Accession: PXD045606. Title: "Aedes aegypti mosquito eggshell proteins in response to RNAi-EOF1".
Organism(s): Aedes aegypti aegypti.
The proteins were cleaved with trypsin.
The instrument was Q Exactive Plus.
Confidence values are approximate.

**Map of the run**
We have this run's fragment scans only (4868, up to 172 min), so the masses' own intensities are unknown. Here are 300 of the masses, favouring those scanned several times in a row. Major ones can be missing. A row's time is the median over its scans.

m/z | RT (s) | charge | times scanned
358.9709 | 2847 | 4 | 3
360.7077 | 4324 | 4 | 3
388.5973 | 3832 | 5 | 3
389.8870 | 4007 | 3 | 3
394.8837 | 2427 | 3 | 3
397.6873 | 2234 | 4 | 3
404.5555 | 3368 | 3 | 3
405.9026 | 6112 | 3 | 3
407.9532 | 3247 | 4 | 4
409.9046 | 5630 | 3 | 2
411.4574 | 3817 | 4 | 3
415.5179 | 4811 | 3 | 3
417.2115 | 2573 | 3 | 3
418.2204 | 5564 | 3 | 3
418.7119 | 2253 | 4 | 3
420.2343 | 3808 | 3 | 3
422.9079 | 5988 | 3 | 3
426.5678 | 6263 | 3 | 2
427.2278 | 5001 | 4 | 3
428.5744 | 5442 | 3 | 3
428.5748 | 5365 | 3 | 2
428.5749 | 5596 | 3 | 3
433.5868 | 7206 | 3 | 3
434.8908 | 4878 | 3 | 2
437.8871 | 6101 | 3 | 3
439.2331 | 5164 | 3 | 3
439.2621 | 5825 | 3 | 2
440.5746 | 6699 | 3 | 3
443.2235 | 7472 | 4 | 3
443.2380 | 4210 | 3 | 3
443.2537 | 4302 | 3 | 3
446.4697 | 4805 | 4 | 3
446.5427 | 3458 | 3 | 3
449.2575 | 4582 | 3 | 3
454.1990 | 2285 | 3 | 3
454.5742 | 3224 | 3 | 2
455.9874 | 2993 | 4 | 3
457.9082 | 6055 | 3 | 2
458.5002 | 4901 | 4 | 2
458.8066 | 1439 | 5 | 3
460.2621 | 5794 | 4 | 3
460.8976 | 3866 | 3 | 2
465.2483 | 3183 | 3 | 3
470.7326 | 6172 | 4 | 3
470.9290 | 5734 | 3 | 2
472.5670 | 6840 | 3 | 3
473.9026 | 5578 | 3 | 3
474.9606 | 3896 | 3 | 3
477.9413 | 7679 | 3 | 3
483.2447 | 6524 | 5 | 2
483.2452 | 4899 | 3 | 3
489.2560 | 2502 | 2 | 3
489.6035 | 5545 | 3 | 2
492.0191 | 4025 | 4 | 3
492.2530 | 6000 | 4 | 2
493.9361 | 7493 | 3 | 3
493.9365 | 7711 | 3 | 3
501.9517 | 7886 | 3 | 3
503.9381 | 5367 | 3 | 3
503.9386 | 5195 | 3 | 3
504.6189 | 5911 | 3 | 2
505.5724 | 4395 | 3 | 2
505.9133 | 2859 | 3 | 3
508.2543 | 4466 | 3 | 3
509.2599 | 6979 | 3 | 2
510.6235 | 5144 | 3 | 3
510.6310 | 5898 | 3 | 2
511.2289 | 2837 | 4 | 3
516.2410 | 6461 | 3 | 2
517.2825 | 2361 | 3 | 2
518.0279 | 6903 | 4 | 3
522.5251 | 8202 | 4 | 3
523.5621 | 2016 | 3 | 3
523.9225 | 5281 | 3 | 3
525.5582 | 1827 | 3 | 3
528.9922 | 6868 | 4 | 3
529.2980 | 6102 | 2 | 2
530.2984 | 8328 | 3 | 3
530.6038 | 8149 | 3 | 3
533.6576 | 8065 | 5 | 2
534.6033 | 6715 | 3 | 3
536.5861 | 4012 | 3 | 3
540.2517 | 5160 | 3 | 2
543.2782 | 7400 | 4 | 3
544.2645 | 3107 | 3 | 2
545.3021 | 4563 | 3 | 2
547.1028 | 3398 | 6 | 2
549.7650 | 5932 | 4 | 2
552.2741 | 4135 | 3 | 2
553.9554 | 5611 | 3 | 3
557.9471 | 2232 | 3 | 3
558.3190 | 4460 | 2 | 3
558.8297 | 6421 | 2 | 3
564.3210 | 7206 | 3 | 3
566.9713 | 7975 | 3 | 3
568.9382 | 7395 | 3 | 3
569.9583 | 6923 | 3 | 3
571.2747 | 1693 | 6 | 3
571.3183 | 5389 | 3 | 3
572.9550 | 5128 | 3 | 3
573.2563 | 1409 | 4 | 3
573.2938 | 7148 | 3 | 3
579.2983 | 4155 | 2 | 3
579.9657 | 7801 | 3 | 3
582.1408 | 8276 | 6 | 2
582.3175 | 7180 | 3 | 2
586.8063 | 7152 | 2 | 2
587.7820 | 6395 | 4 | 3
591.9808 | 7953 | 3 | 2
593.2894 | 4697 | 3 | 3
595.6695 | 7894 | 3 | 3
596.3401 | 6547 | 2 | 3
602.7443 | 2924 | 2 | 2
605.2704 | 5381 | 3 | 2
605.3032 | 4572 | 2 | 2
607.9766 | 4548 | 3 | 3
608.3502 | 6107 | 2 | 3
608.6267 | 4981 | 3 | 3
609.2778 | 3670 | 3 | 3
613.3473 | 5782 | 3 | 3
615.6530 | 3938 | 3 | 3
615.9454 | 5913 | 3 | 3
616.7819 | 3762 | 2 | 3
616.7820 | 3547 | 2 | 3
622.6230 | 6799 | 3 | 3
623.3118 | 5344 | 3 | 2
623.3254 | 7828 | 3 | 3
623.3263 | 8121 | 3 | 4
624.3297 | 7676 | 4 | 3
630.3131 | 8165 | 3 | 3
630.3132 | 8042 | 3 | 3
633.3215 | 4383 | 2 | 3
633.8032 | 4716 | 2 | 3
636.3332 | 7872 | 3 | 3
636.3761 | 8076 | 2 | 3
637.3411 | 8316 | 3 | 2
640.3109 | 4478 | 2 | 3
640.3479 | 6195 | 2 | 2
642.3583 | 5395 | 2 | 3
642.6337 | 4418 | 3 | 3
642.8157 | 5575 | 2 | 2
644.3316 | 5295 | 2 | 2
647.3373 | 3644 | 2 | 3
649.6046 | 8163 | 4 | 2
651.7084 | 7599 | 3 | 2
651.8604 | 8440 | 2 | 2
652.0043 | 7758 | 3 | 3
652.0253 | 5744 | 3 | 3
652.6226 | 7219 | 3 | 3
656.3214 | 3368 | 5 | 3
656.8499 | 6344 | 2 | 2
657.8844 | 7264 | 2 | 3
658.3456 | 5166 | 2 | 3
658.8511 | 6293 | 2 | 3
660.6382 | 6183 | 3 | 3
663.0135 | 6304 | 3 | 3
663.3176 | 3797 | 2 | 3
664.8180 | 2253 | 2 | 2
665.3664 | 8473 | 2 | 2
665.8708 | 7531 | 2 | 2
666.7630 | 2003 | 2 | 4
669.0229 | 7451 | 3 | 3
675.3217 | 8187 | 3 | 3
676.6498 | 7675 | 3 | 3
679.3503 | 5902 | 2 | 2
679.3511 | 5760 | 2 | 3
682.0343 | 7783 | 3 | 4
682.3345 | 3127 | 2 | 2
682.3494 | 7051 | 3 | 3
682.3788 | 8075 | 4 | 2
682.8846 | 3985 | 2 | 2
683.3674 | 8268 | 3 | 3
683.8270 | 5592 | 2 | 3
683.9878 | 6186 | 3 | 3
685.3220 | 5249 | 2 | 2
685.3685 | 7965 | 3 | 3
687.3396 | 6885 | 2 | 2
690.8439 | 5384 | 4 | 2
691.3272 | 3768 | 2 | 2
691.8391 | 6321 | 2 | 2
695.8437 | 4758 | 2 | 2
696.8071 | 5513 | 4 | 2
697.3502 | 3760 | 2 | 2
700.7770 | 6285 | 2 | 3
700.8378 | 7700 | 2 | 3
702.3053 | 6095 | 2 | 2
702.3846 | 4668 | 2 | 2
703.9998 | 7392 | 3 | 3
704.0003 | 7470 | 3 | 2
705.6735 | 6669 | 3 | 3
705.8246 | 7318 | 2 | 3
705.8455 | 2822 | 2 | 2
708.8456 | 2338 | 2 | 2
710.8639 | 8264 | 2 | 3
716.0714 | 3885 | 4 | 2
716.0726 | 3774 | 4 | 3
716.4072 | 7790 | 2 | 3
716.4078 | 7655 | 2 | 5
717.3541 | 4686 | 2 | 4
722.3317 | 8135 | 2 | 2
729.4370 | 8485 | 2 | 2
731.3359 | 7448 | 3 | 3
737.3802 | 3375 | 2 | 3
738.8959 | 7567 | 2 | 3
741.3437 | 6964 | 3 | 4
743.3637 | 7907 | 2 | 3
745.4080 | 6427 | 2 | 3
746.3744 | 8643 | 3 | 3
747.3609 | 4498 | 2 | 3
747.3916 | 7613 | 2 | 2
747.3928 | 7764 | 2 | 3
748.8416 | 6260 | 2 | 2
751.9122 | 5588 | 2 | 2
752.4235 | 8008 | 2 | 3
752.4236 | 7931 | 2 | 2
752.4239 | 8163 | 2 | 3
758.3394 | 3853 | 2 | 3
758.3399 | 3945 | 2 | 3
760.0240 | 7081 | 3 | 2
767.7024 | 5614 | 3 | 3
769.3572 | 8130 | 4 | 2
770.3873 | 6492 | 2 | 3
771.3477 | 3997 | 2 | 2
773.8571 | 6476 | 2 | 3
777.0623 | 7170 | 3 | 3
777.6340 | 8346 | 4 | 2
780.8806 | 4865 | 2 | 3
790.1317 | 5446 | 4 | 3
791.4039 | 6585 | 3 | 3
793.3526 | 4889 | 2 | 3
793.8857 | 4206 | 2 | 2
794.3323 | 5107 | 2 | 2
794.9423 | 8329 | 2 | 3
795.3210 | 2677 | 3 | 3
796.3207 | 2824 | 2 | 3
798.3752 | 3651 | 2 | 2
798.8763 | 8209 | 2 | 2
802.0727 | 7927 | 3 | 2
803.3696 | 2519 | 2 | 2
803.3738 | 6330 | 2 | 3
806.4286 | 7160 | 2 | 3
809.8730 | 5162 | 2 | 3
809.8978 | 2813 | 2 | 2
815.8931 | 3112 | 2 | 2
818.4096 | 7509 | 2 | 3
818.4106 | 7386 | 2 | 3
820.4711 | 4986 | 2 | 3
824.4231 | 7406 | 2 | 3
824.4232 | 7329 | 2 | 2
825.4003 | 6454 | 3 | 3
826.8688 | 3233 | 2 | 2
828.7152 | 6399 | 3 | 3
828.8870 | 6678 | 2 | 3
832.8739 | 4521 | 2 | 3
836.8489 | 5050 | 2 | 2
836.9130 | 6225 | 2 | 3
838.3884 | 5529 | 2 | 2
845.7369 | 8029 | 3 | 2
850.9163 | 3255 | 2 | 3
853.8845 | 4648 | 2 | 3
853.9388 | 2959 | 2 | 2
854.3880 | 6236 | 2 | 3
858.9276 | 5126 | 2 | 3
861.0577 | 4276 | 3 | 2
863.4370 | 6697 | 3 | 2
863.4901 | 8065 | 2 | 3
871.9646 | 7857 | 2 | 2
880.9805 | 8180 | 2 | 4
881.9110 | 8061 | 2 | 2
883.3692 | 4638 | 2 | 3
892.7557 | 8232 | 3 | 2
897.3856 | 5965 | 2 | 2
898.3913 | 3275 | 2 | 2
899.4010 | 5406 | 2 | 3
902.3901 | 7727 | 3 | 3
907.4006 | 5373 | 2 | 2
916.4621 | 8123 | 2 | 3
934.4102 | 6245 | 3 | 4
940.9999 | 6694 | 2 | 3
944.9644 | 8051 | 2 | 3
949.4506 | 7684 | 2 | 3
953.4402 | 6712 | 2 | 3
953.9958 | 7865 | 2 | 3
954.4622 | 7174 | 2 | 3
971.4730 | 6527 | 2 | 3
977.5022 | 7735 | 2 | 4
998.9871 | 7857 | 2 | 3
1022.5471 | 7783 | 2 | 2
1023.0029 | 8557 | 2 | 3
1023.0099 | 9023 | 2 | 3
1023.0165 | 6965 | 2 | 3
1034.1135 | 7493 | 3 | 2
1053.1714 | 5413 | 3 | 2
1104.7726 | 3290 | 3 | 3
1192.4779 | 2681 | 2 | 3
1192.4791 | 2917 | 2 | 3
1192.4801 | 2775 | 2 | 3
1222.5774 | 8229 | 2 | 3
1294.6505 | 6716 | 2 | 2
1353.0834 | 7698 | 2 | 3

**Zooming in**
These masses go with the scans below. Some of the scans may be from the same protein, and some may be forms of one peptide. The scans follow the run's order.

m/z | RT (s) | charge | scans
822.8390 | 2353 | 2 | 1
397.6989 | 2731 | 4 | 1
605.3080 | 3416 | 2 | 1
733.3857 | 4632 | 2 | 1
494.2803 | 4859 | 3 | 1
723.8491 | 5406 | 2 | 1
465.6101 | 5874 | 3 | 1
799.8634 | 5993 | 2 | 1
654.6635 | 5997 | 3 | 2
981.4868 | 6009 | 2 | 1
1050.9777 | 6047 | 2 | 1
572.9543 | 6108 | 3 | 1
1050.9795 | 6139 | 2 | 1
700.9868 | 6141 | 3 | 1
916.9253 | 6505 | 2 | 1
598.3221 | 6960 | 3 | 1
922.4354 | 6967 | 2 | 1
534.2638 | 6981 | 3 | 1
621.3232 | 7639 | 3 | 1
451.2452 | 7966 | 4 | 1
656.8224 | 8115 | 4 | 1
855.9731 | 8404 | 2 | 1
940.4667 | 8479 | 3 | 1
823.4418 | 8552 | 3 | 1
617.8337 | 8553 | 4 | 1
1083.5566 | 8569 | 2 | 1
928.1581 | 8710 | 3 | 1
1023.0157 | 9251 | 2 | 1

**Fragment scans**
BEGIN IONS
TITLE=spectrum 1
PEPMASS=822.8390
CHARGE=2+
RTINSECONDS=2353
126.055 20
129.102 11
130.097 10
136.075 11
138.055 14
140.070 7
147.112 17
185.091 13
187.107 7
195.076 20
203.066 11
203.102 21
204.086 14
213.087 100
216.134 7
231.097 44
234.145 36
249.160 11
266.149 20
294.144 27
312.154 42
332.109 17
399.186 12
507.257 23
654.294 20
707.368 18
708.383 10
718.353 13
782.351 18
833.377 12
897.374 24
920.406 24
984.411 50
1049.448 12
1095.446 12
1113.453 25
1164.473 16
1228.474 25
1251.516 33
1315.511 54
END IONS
Identified fragments:
ion	m/z
y1	147.112
y2	234.145
y4	507.257
y5	654.294
y6	782.351
y7	897.374
y8	984.411
y9	1113.453
y10	1228.474
y11	1315.511
b2	231.097
y1-H2O	129.102
y2-H2O	216.134
y6-CH4SO	718.353
y7-CH4SO	833.377
y8-CH4SO	920.406
y9-CH4SO	1049.448
y9-H2O	1095.446
y10-CH4SO	1164.473
y11-CH4SO	1251.516
b2-H2O	213.087
b3-H2O	312.154
b4-H2O	399.186
a2	203.102
int(VS)	187.107
int(SD)	203.066
int(SDE)	332.109
Best match: ETVSDESDQM(ox)C(cam)LSK, probability 0.99

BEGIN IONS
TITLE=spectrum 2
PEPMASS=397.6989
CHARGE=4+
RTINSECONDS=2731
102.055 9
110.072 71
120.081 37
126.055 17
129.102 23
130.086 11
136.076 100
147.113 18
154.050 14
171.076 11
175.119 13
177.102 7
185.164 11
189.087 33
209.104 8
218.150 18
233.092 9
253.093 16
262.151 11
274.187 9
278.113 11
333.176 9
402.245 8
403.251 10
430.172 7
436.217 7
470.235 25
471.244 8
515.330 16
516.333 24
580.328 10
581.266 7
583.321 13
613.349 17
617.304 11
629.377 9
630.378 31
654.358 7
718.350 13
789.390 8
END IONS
Identified fragments:
ion	m/z
y1	147.113
y2	218.150
y3	333.176
y4	470.235
y5	617.304
y6	718.350
y7	789.390
y1-H2O	129.102
y1-NH3	130.086
b5-H2O	581.266
a2	189.087
immonium E	102.055
immonium H	110.072
immonium F	120.081
Best match: SEERPSLATFHDAK, probability 0.99

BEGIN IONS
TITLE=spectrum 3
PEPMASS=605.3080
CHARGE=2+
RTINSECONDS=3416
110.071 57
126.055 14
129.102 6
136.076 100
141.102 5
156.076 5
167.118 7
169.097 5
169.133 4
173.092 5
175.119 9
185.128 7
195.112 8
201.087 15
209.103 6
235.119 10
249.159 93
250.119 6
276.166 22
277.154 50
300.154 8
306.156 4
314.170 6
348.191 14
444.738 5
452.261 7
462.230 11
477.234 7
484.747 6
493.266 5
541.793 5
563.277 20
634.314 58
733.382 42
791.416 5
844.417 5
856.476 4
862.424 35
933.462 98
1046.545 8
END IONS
Identified fragments:
ion	m/z
y1	175.119
y2	276.166
y4	462.230
y5	563.277
y6	634.314
y7	733.382
y8	862.424
y9	933.462
y10	1046.545
b2	277.154
b3	348.191
b4	477.234
y8-H2O	844.417
a2	249.159
int(AT)	173.092
int(LA)	185.128
int(AE)	201.087
int(AEV)	300.154
int(LAE)	314.170
immonium Y	136.076
Best match: YLAEVATGETR, probability 0.99

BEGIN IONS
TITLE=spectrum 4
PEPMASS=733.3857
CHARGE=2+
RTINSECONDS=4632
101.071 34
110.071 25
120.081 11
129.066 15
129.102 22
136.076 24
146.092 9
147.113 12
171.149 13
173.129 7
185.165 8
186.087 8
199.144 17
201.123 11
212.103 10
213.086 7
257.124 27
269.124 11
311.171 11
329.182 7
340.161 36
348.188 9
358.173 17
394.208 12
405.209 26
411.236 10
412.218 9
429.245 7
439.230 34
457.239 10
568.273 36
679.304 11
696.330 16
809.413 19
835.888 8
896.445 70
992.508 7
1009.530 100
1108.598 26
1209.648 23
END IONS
Identified fragments:
ion	m/z
y1	147.113
y3	348.188
y4	405.209
y5	568.273
y6	696.330
y7	809.413
y8	896.445
y9	1009.530
y10	1108.598
y11	1209.648
b2	129.066
b3	257.124
b4	358.173
b5	457.239
y1-H2O	129.102
y6-NH3	679.304
y9-NH3	992.508
b4-H2O	340.161
b5-H2O	439.230
a2	101.071
a5	429.245
int(TV-CO)	173.129
int(GQ)	186.087
int(TV)	201.123
int(QTV-H2O)	311.171
int(QTV)	329.182
immonium Y	136.076
Best match: AGQTVISLQYGSNK, probability 0.99

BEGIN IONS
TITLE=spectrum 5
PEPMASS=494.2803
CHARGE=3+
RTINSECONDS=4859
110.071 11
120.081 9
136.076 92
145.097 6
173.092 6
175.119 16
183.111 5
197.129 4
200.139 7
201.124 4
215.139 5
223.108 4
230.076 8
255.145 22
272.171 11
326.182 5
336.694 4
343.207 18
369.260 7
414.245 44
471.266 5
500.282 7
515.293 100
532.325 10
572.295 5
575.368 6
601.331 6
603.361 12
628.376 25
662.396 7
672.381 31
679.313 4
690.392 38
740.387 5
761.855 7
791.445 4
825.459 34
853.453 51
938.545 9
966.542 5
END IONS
Identified fragments:
ion	m/z
y1	175.119
y2	272.171
y3	343.207
y4	414.245
y5	515.293
y6	628.376
y7	791.445
b3	369.260
b4	532.325
b5	603.361
b6	690.392
b7	853.453
b8	966.542
y2-NH3	255.145
y3-NH3	326.182
b2-NH3++	120.081
b6-H2O	672.381
b6-H2O++	336.694
a5	575.368
a6	662.396
a7	825.459
a8	938.545
int(TA-CO)	145.097
int(TA)	173.092
int(IT-H2O)	197.129
int(IT)	215.139
immonium Y	136.076
Best match: RVLYASYITAAPR, probability 0.99

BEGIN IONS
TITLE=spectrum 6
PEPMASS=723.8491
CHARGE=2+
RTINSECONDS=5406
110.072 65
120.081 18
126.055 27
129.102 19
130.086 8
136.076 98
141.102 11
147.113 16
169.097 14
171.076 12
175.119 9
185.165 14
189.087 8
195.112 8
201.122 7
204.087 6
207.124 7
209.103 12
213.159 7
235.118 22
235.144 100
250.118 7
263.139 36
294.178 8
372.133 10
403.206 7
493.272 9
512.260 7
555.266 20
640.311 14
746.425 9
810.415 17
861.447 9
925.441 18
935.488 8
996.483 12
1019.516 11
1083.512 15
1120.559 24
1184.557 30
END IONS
Identified fragments:
ion	m/z
y1	147.113
y2	294.178
y4	493.272
y5	640.311
y7	810.415
y8	925.441
y9	996.483
y10	1083.512
y11	1184.557
b2	263.139
y1-H2O	129.102
y1-NH3	130.086
y8-CH4SO	861.447
y10-CH4SO	1019.516
y11-CH4SO	1120.559
a2	235.144
int(TS-H2O)	171.076
int(TS)	189.087
int(VT)	201.122
immonium F	120.081
immonium Y	136.076
Best match: YVTSADGIM(ox)QAFK, probability 0.99

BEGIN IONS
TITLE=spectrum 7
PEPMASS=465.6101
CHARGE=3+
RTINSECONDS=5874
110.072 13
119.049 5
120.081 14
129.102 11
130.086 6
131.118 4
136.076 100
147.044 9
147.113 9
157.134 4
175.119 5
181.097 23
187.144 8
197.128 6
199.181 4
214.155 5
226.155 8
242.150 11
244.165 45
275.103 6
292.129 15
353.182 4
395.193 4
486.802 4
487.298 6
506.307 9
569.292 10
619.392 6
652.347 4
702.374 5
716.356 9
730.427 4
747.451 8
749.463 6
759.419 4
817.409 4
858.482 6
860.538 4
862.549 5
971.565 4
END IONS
Identified fragments:
ion	m/z
y1	147.113
y2	244.165
y7	749.463
y8	862.549
b2	292.129
y1-H2O	129.102
y1-NH3	130.086
y2-H2O	226.155
y9-NH3++	487.298
b2-NH3	275.103
int(QI-CO)	214.155
int(QI)	242.150
immonium H	110.072
immonium Y	136.076
Best match: YQIQLGHVVIPK, probability 0.90

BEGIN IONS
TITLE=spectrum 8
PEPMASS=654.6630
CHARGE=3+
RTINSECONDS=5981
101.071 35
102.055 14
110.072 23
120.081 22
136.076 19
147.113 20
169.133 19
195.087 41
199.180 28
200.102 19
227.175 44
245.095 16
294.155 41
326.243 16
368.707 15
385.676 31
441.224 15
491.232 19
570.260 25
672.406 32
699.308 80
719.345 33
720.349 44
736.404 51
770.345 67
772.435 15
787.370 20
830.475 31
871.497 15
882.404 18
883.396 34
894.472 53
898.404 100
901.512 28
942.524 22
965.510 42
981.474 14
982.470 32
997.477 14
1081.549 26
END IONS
Identified fragments:
ion	m/z
y1	147.113
y6	736.404
y6++	368.707
y8	894.472
y9	965.510
b2	195.087
b3	294.155
b4	441.224
b5	570.260
b6	699.308
b7	770.345
b7++	385.676
b8	898.404
b9	997.477
y6-CH4SO	672.406
y8-CH4SO	830.475
y9-CH4SO	901.512
int(AQ)	200.102
int(PM(ox))	245.095
int(PM(ox)FV)	491.232
immonium Q	101.071
immonium E	102.055
immonium H	110.072
immonium F	120.081
Best match: GHVFEEAQVAGTPM(ox)FVVK, probability 0.99

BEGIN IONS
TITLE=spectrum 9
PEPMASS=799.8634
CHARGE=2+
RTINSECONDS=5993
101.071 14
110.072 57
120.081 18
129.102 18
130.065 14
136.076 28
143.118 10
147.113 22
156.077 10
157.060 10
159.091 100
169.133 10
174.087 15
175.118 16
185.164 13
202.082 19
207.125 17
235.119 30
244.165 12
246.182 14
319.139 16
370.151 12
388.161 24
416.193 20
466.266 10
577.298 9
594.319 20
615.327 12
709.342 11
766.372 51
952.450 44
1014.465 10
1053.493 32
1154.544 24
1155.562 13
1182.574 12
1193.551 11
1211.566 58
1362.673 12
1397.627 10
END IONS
Identified fragments:
ion	m/z
y1	147.113
y2	246.182
y4	466.266
y5	594.319
y6	709.342
y7	766.372
y8	952.450
y9	1053.493
y10	1154.544
y11	1211.566
b2	202.082
b3	388.161
y1-H2O	129.102
y5-NH3	577.298
y11-H2O	1193.551
b3-H2O	370.151
a2	174.087
immonium Q	101.071
immonium Y	136.076
immonium W	159.091
Best match: NSWGTTWGDQGYVK, probability 0.99

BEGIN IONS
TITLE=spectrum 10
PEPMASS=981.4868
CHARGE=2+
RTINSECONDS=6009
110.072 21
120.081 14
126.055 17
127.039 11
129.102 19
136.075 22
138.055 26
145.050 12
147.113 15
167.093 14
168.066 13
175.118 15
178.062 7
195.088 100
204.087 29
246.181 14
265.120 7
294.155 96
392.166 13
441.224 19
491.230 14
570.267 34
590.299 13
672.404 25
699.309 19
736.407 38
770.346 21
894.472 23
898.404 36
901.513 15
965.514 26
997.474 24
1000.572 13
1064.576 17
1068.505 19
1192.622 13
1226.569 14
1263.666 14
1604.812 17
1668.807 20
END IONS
The same neutral mass as scan 8, in a different charge state and at about the same time. Recurring here: that scan's b6, b7, b8, b9, y1, y6, y8 and y9.
Identified fragments:
ion	m/z
y1	147.113
y2	246.181
y6	736.407
y8	894.472
y9	965.514
y10	1064.576
y11	1192.622
y12	1263.666
y15	1668.807
b2	195.088
b3	294.155
b4	441.224
b5	570.267
b6	699.309
b7	770.346
b8	898.404
b9	997.474
b10	1068.505
b12	1226.569
y1-H2O	129.102
y6-CH4SO	672.404
y9-CH4SO	901.513
a2	167.093
int(PM(ox)F)	392.166
int(PM(ox)FV)	491.230
int(PM(ox)FVV)	590.299
immonium H	110.072
immonium F	120.081
Best match: GHVFEEAQVAGTPM(ox)FVVK, probability 0.90

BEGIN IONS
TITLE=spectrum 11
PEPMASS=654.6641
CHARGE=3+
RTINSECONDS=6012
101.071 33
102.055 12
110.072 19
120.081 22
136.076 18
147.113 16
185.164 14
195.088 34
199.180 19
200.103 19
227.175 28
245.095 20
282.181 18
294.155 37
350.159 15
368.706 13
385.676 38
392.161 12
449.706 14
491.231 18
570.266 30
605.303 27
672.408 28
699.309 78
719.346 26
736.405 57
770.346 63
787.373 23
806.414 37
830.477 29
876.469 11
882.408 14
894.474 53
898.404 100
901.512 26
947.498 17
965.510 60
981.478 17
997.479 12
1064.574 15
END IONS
Same precursor as scan 8. Recurring here: that scan's b7++, b8, b9, y1, y6, y6++, y8 and y9.
Identified fragments:
ion	m/z
y1	147.113
y6	736.405
y6++	368.706
y8	894.474
y9	965.510
y10	1064.574
b2	195.088
b3	294.155
b5	570.266
b6	699.309
b6++	350.159
b7	770.346
b7++	385.676
b8	898.404
b8++	449.706
b9	997.479
y6-CH4SO	672.408
y8-CH4SO	830.477
y8-H2O	876.469
y9-CH4SO	901.512
y9-H2O	947.498
int(AQ)	200.103
int(PM(ox))	245.095
int(PM(ox)F)	392.161
int(PM(ox)FV)	491.231
immonium Q	101.071
immonium E	102.055
immonium H	110.072
immonium F	120.081
Best match: GHVFEEAQVAGTPM(ox)FVVK, probability 0.99

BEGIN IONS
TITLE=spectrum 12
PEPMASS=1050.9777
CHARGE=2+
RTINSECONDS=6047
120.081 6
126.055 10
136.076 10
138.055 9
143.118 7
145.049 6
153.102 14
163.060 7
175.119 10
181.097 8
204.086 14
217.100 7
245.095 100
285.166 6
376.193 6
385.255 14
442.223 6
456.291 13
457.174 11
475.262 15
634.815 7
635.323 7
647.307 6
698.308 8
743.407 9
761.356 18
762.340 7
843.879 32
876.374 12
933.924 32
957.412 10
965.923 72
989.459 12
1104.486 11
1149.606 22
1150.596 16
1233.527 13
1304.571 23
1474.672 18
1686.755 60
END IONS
Identified fragments:
ion	m/z
y1	175.119
y3	376.193
y4	475.262
y6	647.307
y7	761.356
y8	876.374
y9	989.459
y10	1104.486
y11	1233.527
y12	1304.571
y14	1474.672
y16	1686.755
y16++	843.879
y18++	965.923
y18-CH4SO++	933.924
y18-NH3++	957.412
b2-H2O	153.102
a2	143.118
int(PM(ox)-CO)	217.100
int(PM(ox))	245.095
int(PM(ox)PD)	457.174
Best match: AVPM(ox)PDGLAEDIDNGDVNSR, probability 0.99

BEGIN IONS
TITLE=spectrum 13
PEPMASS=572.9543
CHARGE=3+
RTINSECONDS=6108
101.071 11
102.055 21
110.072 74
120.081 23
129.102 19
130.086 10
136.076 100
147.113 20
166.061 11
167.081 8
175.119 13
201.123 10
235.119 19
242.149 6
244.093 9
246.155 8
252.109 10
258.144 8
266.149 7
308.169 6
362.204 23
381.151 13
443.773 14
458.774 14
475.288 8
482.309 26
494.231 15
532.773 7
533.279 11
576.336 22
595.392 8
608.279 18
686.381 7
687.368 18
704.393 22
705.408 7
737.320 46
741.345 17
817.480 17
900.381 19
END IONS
Identified fragments:
ion	m/z
y1	147.113
y3	362.204
y4	475.288
y5	576.336
y6	704.393
y7	817.480
b2	252.109
b3	381.151
b4	494.231
b5	608.279
b6	737.320
b7	900.381
y1-H2O	129.102
y1-NH3	130.086
y2-NH3	258.144
y6-H2O	686.381
y6-NH3	687.368
int(LS)	201.123
int(LQ)	242.149
int(NE)	244.093
immonium Q	101.071
immonium E	102.055
immonium H	110.072
immonium Y	136.076
Best match: HNEINEYLQTLSQK, probability 0.99

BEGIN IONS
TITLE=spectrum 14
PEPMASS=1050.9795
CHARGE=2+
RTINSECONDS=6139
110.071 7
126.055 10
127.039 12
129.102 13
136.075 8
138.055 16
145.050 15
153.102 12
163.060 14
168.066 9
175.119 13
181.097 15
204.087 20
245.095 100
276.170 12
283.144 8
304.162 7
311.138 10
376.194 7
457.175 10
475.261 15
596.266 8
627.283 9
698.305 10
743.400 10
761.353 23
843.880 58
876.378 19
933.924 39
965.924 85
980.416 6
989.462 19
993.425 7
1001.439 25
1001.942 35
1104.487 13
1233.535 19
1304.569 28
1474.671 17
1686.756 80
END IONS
Same precursor as scan 12, but 2 min later. Shared peaks include scan 12's y9, y10, y11, y12, y14, y16, y16++ and y18++.
Identified fragments:
ion	m/z
y1	175.119
y3	376.194
y4	475.261
y7	761.353
y8	876.378
y9	989.462
y10	1104.487
y11	1233.535
y12	1304.569
y14	1474.671
y16	1686.756
y16++	843.880
y18++	965.924
b6	627.283
y18-CH4SO++	933.924
b2-H2O	153.102
int(PM(ox))	245.095
int(PM(ox)PD)	457.175
Best match: AVPM(ox)PDGLAEDIDNGDVNSR, probability 0.99

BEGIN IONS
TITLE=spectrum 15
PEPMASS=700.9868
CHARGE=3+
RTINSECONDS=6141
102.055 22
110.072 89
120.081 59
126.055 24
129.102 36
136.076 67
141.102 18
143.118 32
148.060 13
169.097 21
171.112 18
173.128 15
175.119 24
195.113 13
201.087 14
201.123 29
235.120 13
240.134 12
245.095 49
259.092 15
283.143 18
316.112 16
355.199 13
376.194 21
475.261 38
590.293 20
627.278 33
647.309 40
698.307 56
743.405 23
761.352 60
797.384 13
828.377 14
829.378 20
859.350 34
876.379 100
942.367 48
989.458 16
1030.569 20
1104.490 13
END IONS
The same neutral mass as scan 12, in a different charge state, but 2 min later. The peaks in common include scan 12's y1, y3, y4, y6, y7, y8, y9 and y10.
Identified fragments:
ion	m/z
y1	175.119
y3	376.194
y4	475.261
y5	590.293
y6	647.309
y7	761.352
y8	876.379
y9	989.458
y10	1104.490
b2	171.112
b6	627.278
b8	797.384
y8-NH3	859.350
a2	143.118
int(AED)	316.112
immonium E	102.055
Best match: AVPM(ox)PDGLAEDIDNGDVNSR, probability 0.99

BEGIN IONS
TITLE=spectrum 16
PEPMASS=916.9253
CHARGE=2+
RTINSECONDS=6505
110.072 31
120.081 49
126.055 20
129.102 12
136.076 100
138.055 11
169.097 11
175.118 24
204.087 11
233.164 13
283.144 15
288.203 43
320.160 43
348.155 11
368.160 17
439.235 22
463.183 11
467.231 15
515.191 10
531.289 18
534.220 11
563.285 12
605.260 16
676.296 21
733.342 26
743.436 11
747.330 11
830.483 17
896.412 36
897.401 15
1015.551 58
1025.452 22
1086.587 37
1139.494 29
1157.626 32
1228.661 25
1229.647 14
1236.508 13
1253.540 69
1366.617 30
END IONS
Identified fragments:
ion	m/z
y1	175.118
y2	288.203
y4	531.289
y6	733.342
y7	896.412
y8	1025.452
y9	1139.494
y10	1253.540
y11	1366.617
b3	320.160
b4	467.231
y10-NH3	1236.508
a2	129.102
a4	439.235
int(GYF)	368.160
immonium F	120.081
immonium Y	136.076
Best match: VGYFINNEYSDQDLR, probability 0.99

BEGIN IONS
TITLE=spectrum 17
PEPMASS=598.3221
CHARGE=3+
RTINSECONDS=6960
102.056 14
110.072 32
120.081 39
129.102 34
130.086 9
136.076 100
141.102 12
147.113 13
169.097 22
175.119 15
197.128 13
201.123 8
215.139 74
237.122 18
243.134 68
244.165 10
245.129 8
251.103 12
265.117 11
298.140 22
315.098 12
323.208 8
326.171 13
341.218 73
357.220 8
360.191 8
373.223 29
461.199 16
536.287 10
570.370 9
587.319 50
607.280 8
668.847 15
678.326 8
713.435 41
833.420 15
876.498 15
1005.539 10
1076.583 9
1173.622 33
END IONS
Identified fragments:
ion	m/z
y1	147.113
y2	244.165
y3	341.218
y6	713.435
y6++	357.220
y7	876.498
y8	1005.539
y9	1076.583
y10	1173.622
y10++	587.319
y11++	668.847
b2	243.134
y1-H2O	129.102
y1-NH3	130.086
y3-H2O	323.208
a2	215.139
int(PA-CO)	141.102
int(PA)	169.097
int(TY-CO)	237.122
int(PF)	245.129
int(TY)	265.117
int(PAE)	298.140
int(PFK)	373.223
int(YPAE)	461.199
int(YPFK)	536.287
immonium E	102.056
immonium F	120.081
immonium Y	136.076
Best match: IEITYPAEYPFKPPK, probability 0.99

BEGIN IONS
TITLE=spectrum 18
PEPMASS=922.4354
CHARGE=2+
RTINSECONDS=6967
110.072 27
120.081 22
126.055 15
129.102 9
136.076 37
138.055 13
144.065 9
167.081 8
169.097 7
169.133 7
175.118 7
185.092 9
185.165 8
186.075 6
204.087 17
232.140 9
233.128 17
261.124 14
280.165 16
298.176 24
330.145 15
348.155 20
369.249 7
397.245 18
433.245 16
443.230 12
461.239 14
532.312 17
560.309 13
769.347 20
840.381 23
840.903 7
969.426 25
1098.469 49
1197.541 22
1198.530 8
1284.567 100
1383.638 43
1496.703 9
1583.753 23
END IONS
Identified fragments:
ion	m/z
y1	175.118
y2	232.140
y7	769.347
y8	840.381
y9	969.426
y10	1098.469
y11	1197.541
y12	1284.567
y13	1383.638
y15	1583.753
y16++	840.903
b2	261.124
b3	348.155
b4	461.239
b5	560.309
b3-H2O	330.145
b4-H2O	443.230
a2	233.128
a4	433.245
a5	532.312
int(PS-H2O)	167.081
int(PS)	185.092
int(PSL-H2O)	280.165
int(PSL)	298.176
int(PSLV)	397.245
immonium Y	136.076
Best match: YPSLVSVEEAGTSYEGR, probability 0.99

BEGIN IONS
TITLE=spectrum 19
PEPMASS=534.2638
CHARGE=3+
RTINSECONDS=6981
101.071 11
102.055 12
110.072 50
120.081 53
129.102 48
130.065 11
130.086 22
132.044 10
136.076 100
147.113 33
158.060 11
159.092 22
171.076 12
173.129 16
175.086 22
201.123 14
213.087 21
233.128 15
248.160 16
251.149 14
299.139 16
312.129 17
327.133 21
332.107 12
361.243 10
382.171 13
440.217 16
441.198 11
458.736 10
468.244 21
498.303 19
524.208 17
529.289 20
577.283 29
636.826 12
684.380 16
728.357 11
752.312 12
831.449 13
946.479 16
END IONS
Identified fragments:
ion	m/z
y1	147.113
y2	248.160
y3	361.243
y4	498.303
y5	684.380
y6	831.449
y7	946.479
y1-H2O	129.102
y1-NH3	130.086
b3-H2O	312.129
b5-H2O	524.208
b7-H2O	752.312
a1	101.071
int(PD)	213.087
int(HL)	251.149
int(PDLD)	441.198
immonium H	110.072
immonium F	120.081
immonium W	159.092
Best match: QSNPDLDFWHLTK, probability 0.99

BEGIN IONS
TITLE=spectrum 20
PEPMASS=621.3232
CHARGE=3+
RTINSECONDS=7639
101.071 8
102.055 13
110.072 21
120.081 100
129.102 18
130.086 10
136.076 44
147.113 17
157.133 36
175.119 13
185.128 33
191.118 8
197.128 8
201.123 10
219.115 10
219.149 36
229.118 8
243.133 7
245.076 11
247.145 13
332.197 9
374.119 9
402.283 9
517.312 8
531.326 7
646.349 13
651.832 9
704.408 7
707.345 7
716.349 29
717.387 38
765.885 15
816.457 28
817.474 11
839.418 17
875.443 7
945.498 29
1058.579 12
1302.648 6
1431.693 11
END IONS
Identified fragments:
ion	m/z
y1	147.113
y3	402.283
y4	517.312
y5	646.349
y6	717.387
y7	816.457
y8	945.498
y9	1058.579
y11	1302.648
y11++	651.832
y12	1431.693
y12++	716.349
y13++	765.885
y14++	839.418
b2	185.128
b3	332.197
y1-H2O	129.102
y1-NH3	130.086
y12-H2O++	707.345
a2	157.133
int(VE-CO)	201.123
int(FV-CO)	219.149
int(VE)	229.118
int(EL)	243.133
int(ED)	245.076
int(FV)	247.145
int(EDE)	374.119
immonium E	102.055
immonium F	120.081
Best match: LAFVEDELEVAEDRVK, probability 0.99

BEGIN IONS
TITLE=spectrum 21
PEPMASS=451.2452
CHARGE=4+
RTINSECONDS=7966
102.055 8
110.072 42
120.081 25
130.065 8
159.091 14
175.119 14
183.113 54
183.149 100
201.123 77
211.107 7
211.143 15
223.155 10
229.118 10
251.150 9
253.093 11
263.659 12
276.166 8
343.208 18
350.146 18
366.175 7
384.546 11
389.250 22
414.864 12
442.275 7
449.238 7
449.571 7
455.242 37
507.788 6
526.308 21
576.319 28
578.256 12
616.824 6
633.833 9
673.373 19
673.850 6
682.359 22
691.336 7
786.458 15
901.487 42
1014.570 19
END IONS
Identified fragments:
ion	m/z
y1	175.119
y2	276.166
y3	389.250
y4	526.308
y4++	263.659
y5	673.373
y6	786.458
y8	1014.570
y8++	507.788
y9++	576.319
y9+++	384.546
y10++	633.833
y11++	682.359
y11+++	455.242
b2	229.118
y11-NH3++	673.850
b2-H2O	211.107
a1	102.055
a2	201.123
p++	901.487
int(PI-CO)	183.149
int(PI)	211.143
int(HI-CO)	223.155
int(HI)	251.150
int(DH)	253.093
int(PDH)	350.146
int(DHI)	366.175
int(PDHID)	578.256
int(PDHIDI)	691.336
immonium H	110.072
immonium F	120.081
Best match: EVPIPDHIDIFHLTR, probability 0.99

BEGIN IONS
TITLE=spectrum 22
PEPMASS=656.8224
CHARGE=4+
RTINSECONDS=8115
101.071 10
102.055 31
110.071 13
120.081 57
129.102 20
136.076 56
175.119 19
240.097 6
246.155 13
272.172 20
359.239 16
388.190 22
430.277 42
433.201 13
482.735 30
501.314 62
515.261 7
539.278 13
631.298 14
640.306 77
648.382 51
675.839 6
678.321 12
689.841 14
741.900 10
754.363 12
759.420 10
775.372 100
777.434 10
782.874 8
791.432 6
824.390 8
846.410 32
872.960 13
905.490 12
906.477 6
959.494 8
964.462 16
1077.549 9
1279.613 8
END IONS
Identified fragments:
ion	m/z
y1	175.119
y2	272.172
y4	515.261
y5	678.321
y6	775.372
y6++	388.190
y7	846.410
y8	959.494
b7++	433.201
b8	964.462
b8++	482.735
b9	1077.549
b9++	539.278
b11	1279.613
b11++	640.306
b12++	689.841
b13++	754.363
b14++	782.874
b11-H2O++	631.298
b15-H2O++	824.390
immonium Q	101.071
immonium E	102.055
immonium H	110.071
immonium Y	136.076
Best match: HGLHYQEVISDVEGTLAPYNEPR, probability 0.99

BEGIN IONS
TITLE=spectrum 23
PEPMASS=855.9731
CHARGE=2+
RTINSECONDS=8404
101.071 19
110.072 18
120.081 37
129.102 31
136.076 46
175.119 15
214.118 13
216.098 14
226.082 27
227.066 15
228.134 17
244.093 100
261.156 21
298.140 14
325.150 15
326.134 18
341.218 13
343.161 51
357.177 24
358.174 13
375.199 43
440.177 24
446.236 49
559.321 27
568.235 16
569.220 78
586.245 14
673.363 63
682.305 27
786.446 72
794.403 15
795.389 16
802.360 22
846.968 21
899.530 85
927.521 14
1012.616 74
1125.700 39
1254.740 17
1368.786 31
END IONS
Identified fragments:
ion	m/z
y2	261.156
y3	375.199
y4	446.236
y5	559.321
y6	673.363
y7	786.446
y8	899.530
y9	1012.616
y10	1125.700
y11	1254.740
y12	1368.786
b2	244.093
b3	343.161
b5	586.245
y1-H2O	129.102
y3-NH3	358.174
b2-H2O	226.082
b2-NH3	227.066
b3-H2O	325.150
b3-NH3	326.134
b4-NH3	440.177
b5-H2O	568.235
b5-NH3	569.220
b6-NH3	682.305
b7-H2O	794.403
b7-NH3	795.389
a1	101.071
a2	216.098
p-H2O++	846.968
int(VN)	214.118
int(LN)	228.134
int(LLN)	341.218
int(NEL)	357.177
Best match: QDVNELLLLNLANNK, probability 0.99

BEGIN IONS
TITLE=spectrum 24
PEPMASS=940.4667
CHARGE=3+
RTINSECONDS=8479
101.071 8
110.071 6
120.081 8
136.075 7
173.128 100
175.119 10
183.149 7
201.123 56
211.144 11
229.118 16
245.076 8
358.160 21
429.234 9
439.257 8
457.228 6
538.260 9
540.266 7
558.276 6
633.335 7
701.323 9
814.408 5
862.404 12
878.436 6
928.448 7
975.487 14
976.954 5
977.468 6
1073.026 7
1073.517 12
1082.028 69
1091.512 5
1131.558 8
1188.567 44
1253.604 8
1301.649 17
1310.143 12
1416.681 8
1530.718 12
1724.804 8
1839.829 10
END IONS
Identified fragments:
ion	m/z
y1	175.119
y4	538.260
y5	701.323
y6	814.408
y7	928.448
y8	1091.512
y9	1188.567
y10	1301.649
y11	1416.681
y12	1530.718
y14	1724.804
y15	1839.829
y16++	976.954
y18++	1082.028
y19++	1131.558
y21++	1253.604
y22++	1310.143
b2	201.123
b4	429.234
b5	558.276
y18-H2O++	1073.026
b5-H2O	540.266
a2	173.128
int(PL-CO)	183.149
int(PL)	211.144
int(LD)	229.118
int(DE)	245.076
int(LDE)	358.160
int(EVPL)	439.257
int(VLDE)	457.228
int(PLIDGH)	633.335
immonium H	110.071
immonium F	120.081
immonium Y	136.075
Best match: TVLDEVPLIDGHNDLPYNLYSFER, probability 0.99

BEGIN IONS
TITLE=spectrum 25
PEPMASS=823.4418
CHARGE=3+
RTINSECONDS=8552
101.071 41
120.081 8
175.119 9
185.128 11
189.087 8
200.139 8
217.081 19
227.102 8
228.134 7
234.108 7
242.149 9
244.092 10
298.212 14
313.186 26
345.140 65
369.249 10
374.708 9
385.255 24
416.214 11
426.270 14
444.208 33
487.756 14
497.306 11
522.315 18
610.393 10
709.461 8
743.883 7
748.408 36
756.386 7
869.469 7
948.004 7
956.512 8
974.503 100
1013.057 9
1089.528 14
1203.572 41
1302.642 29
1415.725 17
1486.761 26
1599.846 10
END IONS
Identified fragments:
ion	m/z
y1	175.119
y3	385.255
y4	522.315
y6	748.408
y6++	374.708
y8	974.503
y8++	487.756
y9	1089.528
y10	1203.572
y11	1302.642
y12	1415.725
y13	1486.761
y13++	743.883
y14	1599.846
y17++	956.512
y18++	1013.057
b2	217.081
b3	345.140
b4	444.208
b7	756.386
b8	869.469
y17-NH3++	948.004
a2	189.087
a4	416.214
int(AL)	185.128
int(QV-CO)	200.139
int(PE)	227.102
int(QV)	228.134
int(IQ)	242.149
int(DQ)	244.092
int(ALI)	298.212
int(IQA)	313.186
int(ALIA)	369.249
int(IQAL)	426.270
immonium Q	101.071
Best match: TDQVIQALIALVNDPEPEHPLR, probability 0.99

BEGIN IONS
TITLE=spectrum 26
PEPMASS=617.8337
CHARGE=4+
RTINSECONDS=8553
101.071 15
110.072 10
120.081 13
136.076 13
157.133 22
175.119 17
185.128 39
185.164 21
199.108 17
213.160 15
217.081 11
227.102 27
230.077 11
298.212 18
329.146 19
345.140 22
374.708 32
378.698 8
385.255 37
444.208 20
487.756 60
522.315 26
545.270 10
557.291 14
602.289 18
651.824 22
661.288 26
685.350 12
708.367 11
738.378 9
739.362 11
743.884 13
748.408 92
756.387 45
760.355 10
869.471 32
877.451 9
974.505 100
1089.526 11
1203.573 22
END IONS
The same neutral mass as scan 25, in a different charge state and at about the same time. Shared peaks include scan 25's y4, y6, y6++, y8, y8++, y9, y10 and y13++.
Identified fragments:
ion	m/z
y1	175.119
y3	385.255
y4	522.315
y6	748.408
y6++	374.708
y7	877.451
y8	974.505
y8++	487.756
y9	1089.526
y9++	545.270
y10	1203.573
y10++	602.289
y11++	651.824
y12++	708.367
y13++	743.884
b2	217.081
b3	345.140
b4	444.208
b5	557.291
b6	685.350
b7	756.387
b8	869.471
b7-H2O	738.378
b7-NH3	739.362
int(AL-CO)	157.133
int(AL)	185.128
int(VI-CO)	185.164
int(PE-CO)	199.108
int(VI)	213.160
int(PE)	227.102
int(ND)	230.077
int(ALI)	298.212
int(VND)	329.146
immonium Q	101.071
immonium H	110.072
Best match: TDQVIQALIALVNDPEPEHPLR, probability 0.99

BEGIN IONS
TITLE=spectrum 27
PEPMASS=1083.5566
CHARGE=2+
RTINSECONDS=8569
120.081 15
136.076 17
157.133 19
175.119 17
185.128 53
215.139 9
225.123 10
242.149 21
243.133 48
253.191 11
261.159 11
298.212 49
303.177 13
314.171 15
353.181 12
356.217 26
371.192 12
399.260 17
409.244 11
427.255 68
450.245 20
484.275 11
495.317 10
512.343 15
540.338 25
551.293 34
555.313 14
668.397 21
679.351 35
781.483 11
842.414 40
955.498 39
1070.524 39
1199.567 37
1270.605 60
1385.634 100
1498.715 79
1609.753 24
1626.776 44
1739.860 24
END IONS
Identified fragments:
ion	m/z
y1	175.119
y2	303.177
y3	450.245
y4	551.293
y5	679.351
y6	842.414
y7	955.498
y8	1070.524
y9	1199.567
y10	1270.605
y11	1385.634
y12	1498.715
y13	1626.776
y14	1739.860
b2	185.128
b3	298.212
b4	427.255
b5	540.338
b6	668.397
b7	781.483
y13-NH3	1609.753
b4-H2O	409.244
a2	157.133
a4	399.260
a5	512.343
int(LE-CO)	215.139
int(LE-H2O)	225.123
int(LQ)	242.149
int(LE)	243.133
int(ELQ-H2O)	353.181
int(LLE)	356.217
int(ELQ)	371.192
int(LELQ)	484.275
immonium F	120.081
immonium Y	136.076
Best match: ALLELQLDAEDLYQTFQR, probability 0.99

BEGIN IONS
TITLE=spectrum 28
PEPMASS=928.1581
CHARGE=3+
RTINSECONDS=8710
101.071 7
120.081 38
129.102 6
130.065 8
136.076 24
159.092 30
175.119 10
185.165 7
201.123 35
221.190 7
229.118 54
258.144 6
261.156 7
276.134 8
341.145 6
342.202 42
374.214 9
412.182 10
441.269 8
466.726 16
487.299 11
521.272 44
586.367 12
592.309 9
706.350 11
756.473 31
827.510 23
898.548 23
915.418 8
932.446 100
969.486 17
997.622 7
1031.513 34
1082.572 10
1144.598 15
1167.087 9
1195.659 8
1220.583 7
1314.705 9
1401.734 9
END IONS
Identified fragments:
ion	m/z
y2	261.156
y4	521.272
y5	592.309
y6	706.350
y8	932.446
y8++	466.726
y9	1031.513
y10	1144.598
y12	1314.705
y13	1401.734
b2	229.118
b3	342.202
b4	441.269
b9	969.486
b10	1082.572
b11	1195.659
y1-H2O	129.102
y8-NH3	915.418
a2	201.123
int(SGL)	258.144
int(PEN)	341.145
int(PENA)	412.182
immonium Y	136.076
immonium W	159.092
Best match: DIIVDEGNLLLWSGLIVPENAPYNK, probability 0.99

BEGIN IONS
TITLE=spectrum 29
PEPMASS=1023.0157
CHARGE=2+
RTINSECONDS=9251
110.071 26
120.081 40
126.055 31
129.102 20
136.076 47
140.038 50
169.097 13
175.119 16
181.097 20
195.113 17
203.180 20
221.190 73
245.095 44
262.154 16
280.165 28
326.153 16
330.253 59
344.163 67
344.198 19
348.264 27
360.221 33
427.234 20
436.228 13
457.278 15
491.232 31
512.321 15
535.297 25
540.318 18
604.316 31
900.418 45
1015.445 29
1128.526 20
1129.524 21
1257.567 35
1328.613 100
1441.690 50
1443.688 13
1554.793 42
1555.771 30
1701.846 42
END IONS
Identified fragments:
ion	m/z
y1	175.119
y5	604.316
b11	1328.613
b12	1441.690
immonium Y	136.076
Best match: (ac)-M(ox)ISVAM(ox)YSRKSLGQMLR, probability 0.25; alternatively (ac)-MISVAM(ox)YSRKSLGQM(ox)LR, probability 0.20; alternatively SGSRSPSRSGSGSPQASPISR, probability 0.10; alternatively M(ox)ISVAM(ox)YSRK(ac)SLGQMLR, probability 0.05; alternatively anything else, probability 0.40
Probably co-isolated: M(ox)PVFLIAELDYSDVNFR (2+), giving b2 245.095, b3 344.163, y3 436.228, b4 491.232, y4 535.297, y7 900.418, y8 1015.445, y9 1128.526, y10 1257.567, y14 1701.846

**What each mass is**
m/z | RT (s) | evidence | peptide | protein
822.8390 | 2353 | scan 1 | ETVSDESDQM(ox)C(cam)LSK | Ef-2
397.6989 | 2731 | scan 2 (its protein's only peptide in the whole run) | SEERPSLATFHDAK | AAEL001212-PA (A0A1S4EY39) (rests on one peptide)
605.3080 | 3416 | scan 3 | YLAEVATGETR | 14-3-3zeta
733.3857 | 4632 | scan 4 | AGQTVISLQYGSNK | Transgelin (J9HU11)
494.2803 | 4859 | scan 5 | RVLYASYITAAPR | Ef-2
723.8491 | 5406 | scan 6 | YVTSADGIM(ox)QAFK | Dipeptidase (A0A1S4EWZ6)
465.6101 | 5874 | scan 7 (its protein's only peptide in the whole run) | YQIQLGHVVIPK | Aldo/keto reductase (Q563C9) (rests on one peptide)
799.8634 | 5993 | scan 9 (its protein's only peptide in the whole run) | NSWGTTWGDQGYVK | Cathepsin L-like peptidase (A0A1S4F2V5) (rests on one peptide)
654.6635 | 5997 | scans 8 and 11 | GHVFEEAQVAGTPM(ox)FVVK | Ef-2
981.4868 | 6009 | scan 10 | GHVFEEAQVAGTPM(ox)FVVK | Ef-2
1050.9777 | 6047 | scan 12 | AVPM(ox)PDGLAEDIDNGDVNSR | Ef-2
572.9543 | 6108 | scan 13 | HNEINEYLQTLSQK | CPB1
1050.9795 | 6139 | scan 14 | AVPM(ox)PDGLAEDIDNGDVNSR | Ef-2
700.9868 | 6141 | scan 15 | AVPM(ox)PDGLAEDIDNGDVNSR | Ef-2
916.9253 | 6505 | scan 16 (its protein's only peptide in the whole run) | VGYFINNEYSDQDLR | AAEL012830-PA (Q16KX8) (rests on one peptide)
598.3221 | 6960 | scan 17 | IEITYPAEYPFKPPK | Ubiquitin-conjugating enzyme E2-18 kDa (Q17PZ8)
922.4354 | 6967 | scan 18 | YPSLVSVEEAGTSYEGR | CPB1
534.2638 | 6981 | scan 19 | QSNPDLDFWHLTK | CPB1
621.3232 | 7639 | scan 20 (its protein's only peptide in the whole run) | LAFVEDELEVAEDRVK | AAEL002759-PD (A0A1S4F2P7) (rests on one peptide)
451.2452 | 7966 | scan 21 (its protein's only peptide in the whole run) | EVPIPDHIDIFHLTR | ATP-binding cassette sub-family F member 2 (A0A1S4FS66) (rests on one peptide)
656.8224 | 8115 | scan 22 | HGLHYQEVISDVEGTLAPYNEPR | CPB1
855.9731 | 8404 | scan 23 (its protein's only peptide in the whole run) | QDVNELLLLNLANNK | AAEL001414-PB (Q17LC1) (rests on one peptide)
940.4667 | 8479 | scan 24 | TVLDEVPLIDGHNDLPYNLYSFER | Dipeptidase (A0A1S4EWZ6)
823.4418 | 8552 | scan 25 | TDQVIQALIALVNDPEPEHPLR | Ubiquitin-conjugating enzyme E2-18 kDa (Q17PZ8)
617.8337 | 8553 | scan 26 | TDQVIQALIALVNDPEPEHPLR | Ubiquitin-conjugating enzyme E2-18 kDa (Q17PZ8)
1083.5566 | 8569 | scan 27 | ALLELQLDAEDLYQTFQR | Ef-2
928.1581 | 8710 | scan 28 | DIIVDEGNLLLWSGLIVPENAPYNK | Ubiquitin-conjugating enzyme E2-18 kDa (Q17PZ8)
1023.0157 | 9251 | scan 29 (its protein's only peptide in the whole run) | (ac)-M(ox)ISVAM(ox)YSRKSLGQMLR (only a guess) | Ion transport domain-containing protein (A0A6I8T437), if the peptide is right (rests on one peptide)

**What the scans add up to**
- Scans 1, 5, 8, 10, 11, 12, 14, 15 and 27: 5 peptides of Elongation factor 2 (Ef-2, Q9BME7). These scans cover residues 167-184, 567-580, 592-611, 713-725 and 754-771 of its 844 residues.
- Scans 6 and 24: 2 peptides of Dipeptidase (AaeL_AAEL000800, A0A1S4EWZ6). These scans cover residues 55-78 and 156-168 of its 437 residues.
- Scans 13, 18, 19 and 22: 4 peptides of Carboxypeptidase B1 (CPB1, A0A1S4F020). These scans cover residues 46-58, 83-105 and 122-152 of its 412 residues.
- Scans 17, 25, 26 and 28: 3 peptides of Ubiquitin-conjugating enzyme E2-18 kDa (5570014, Q17PZ8). These scans cover residues 24-48, 53-67 and 101-122 of its 153 residues.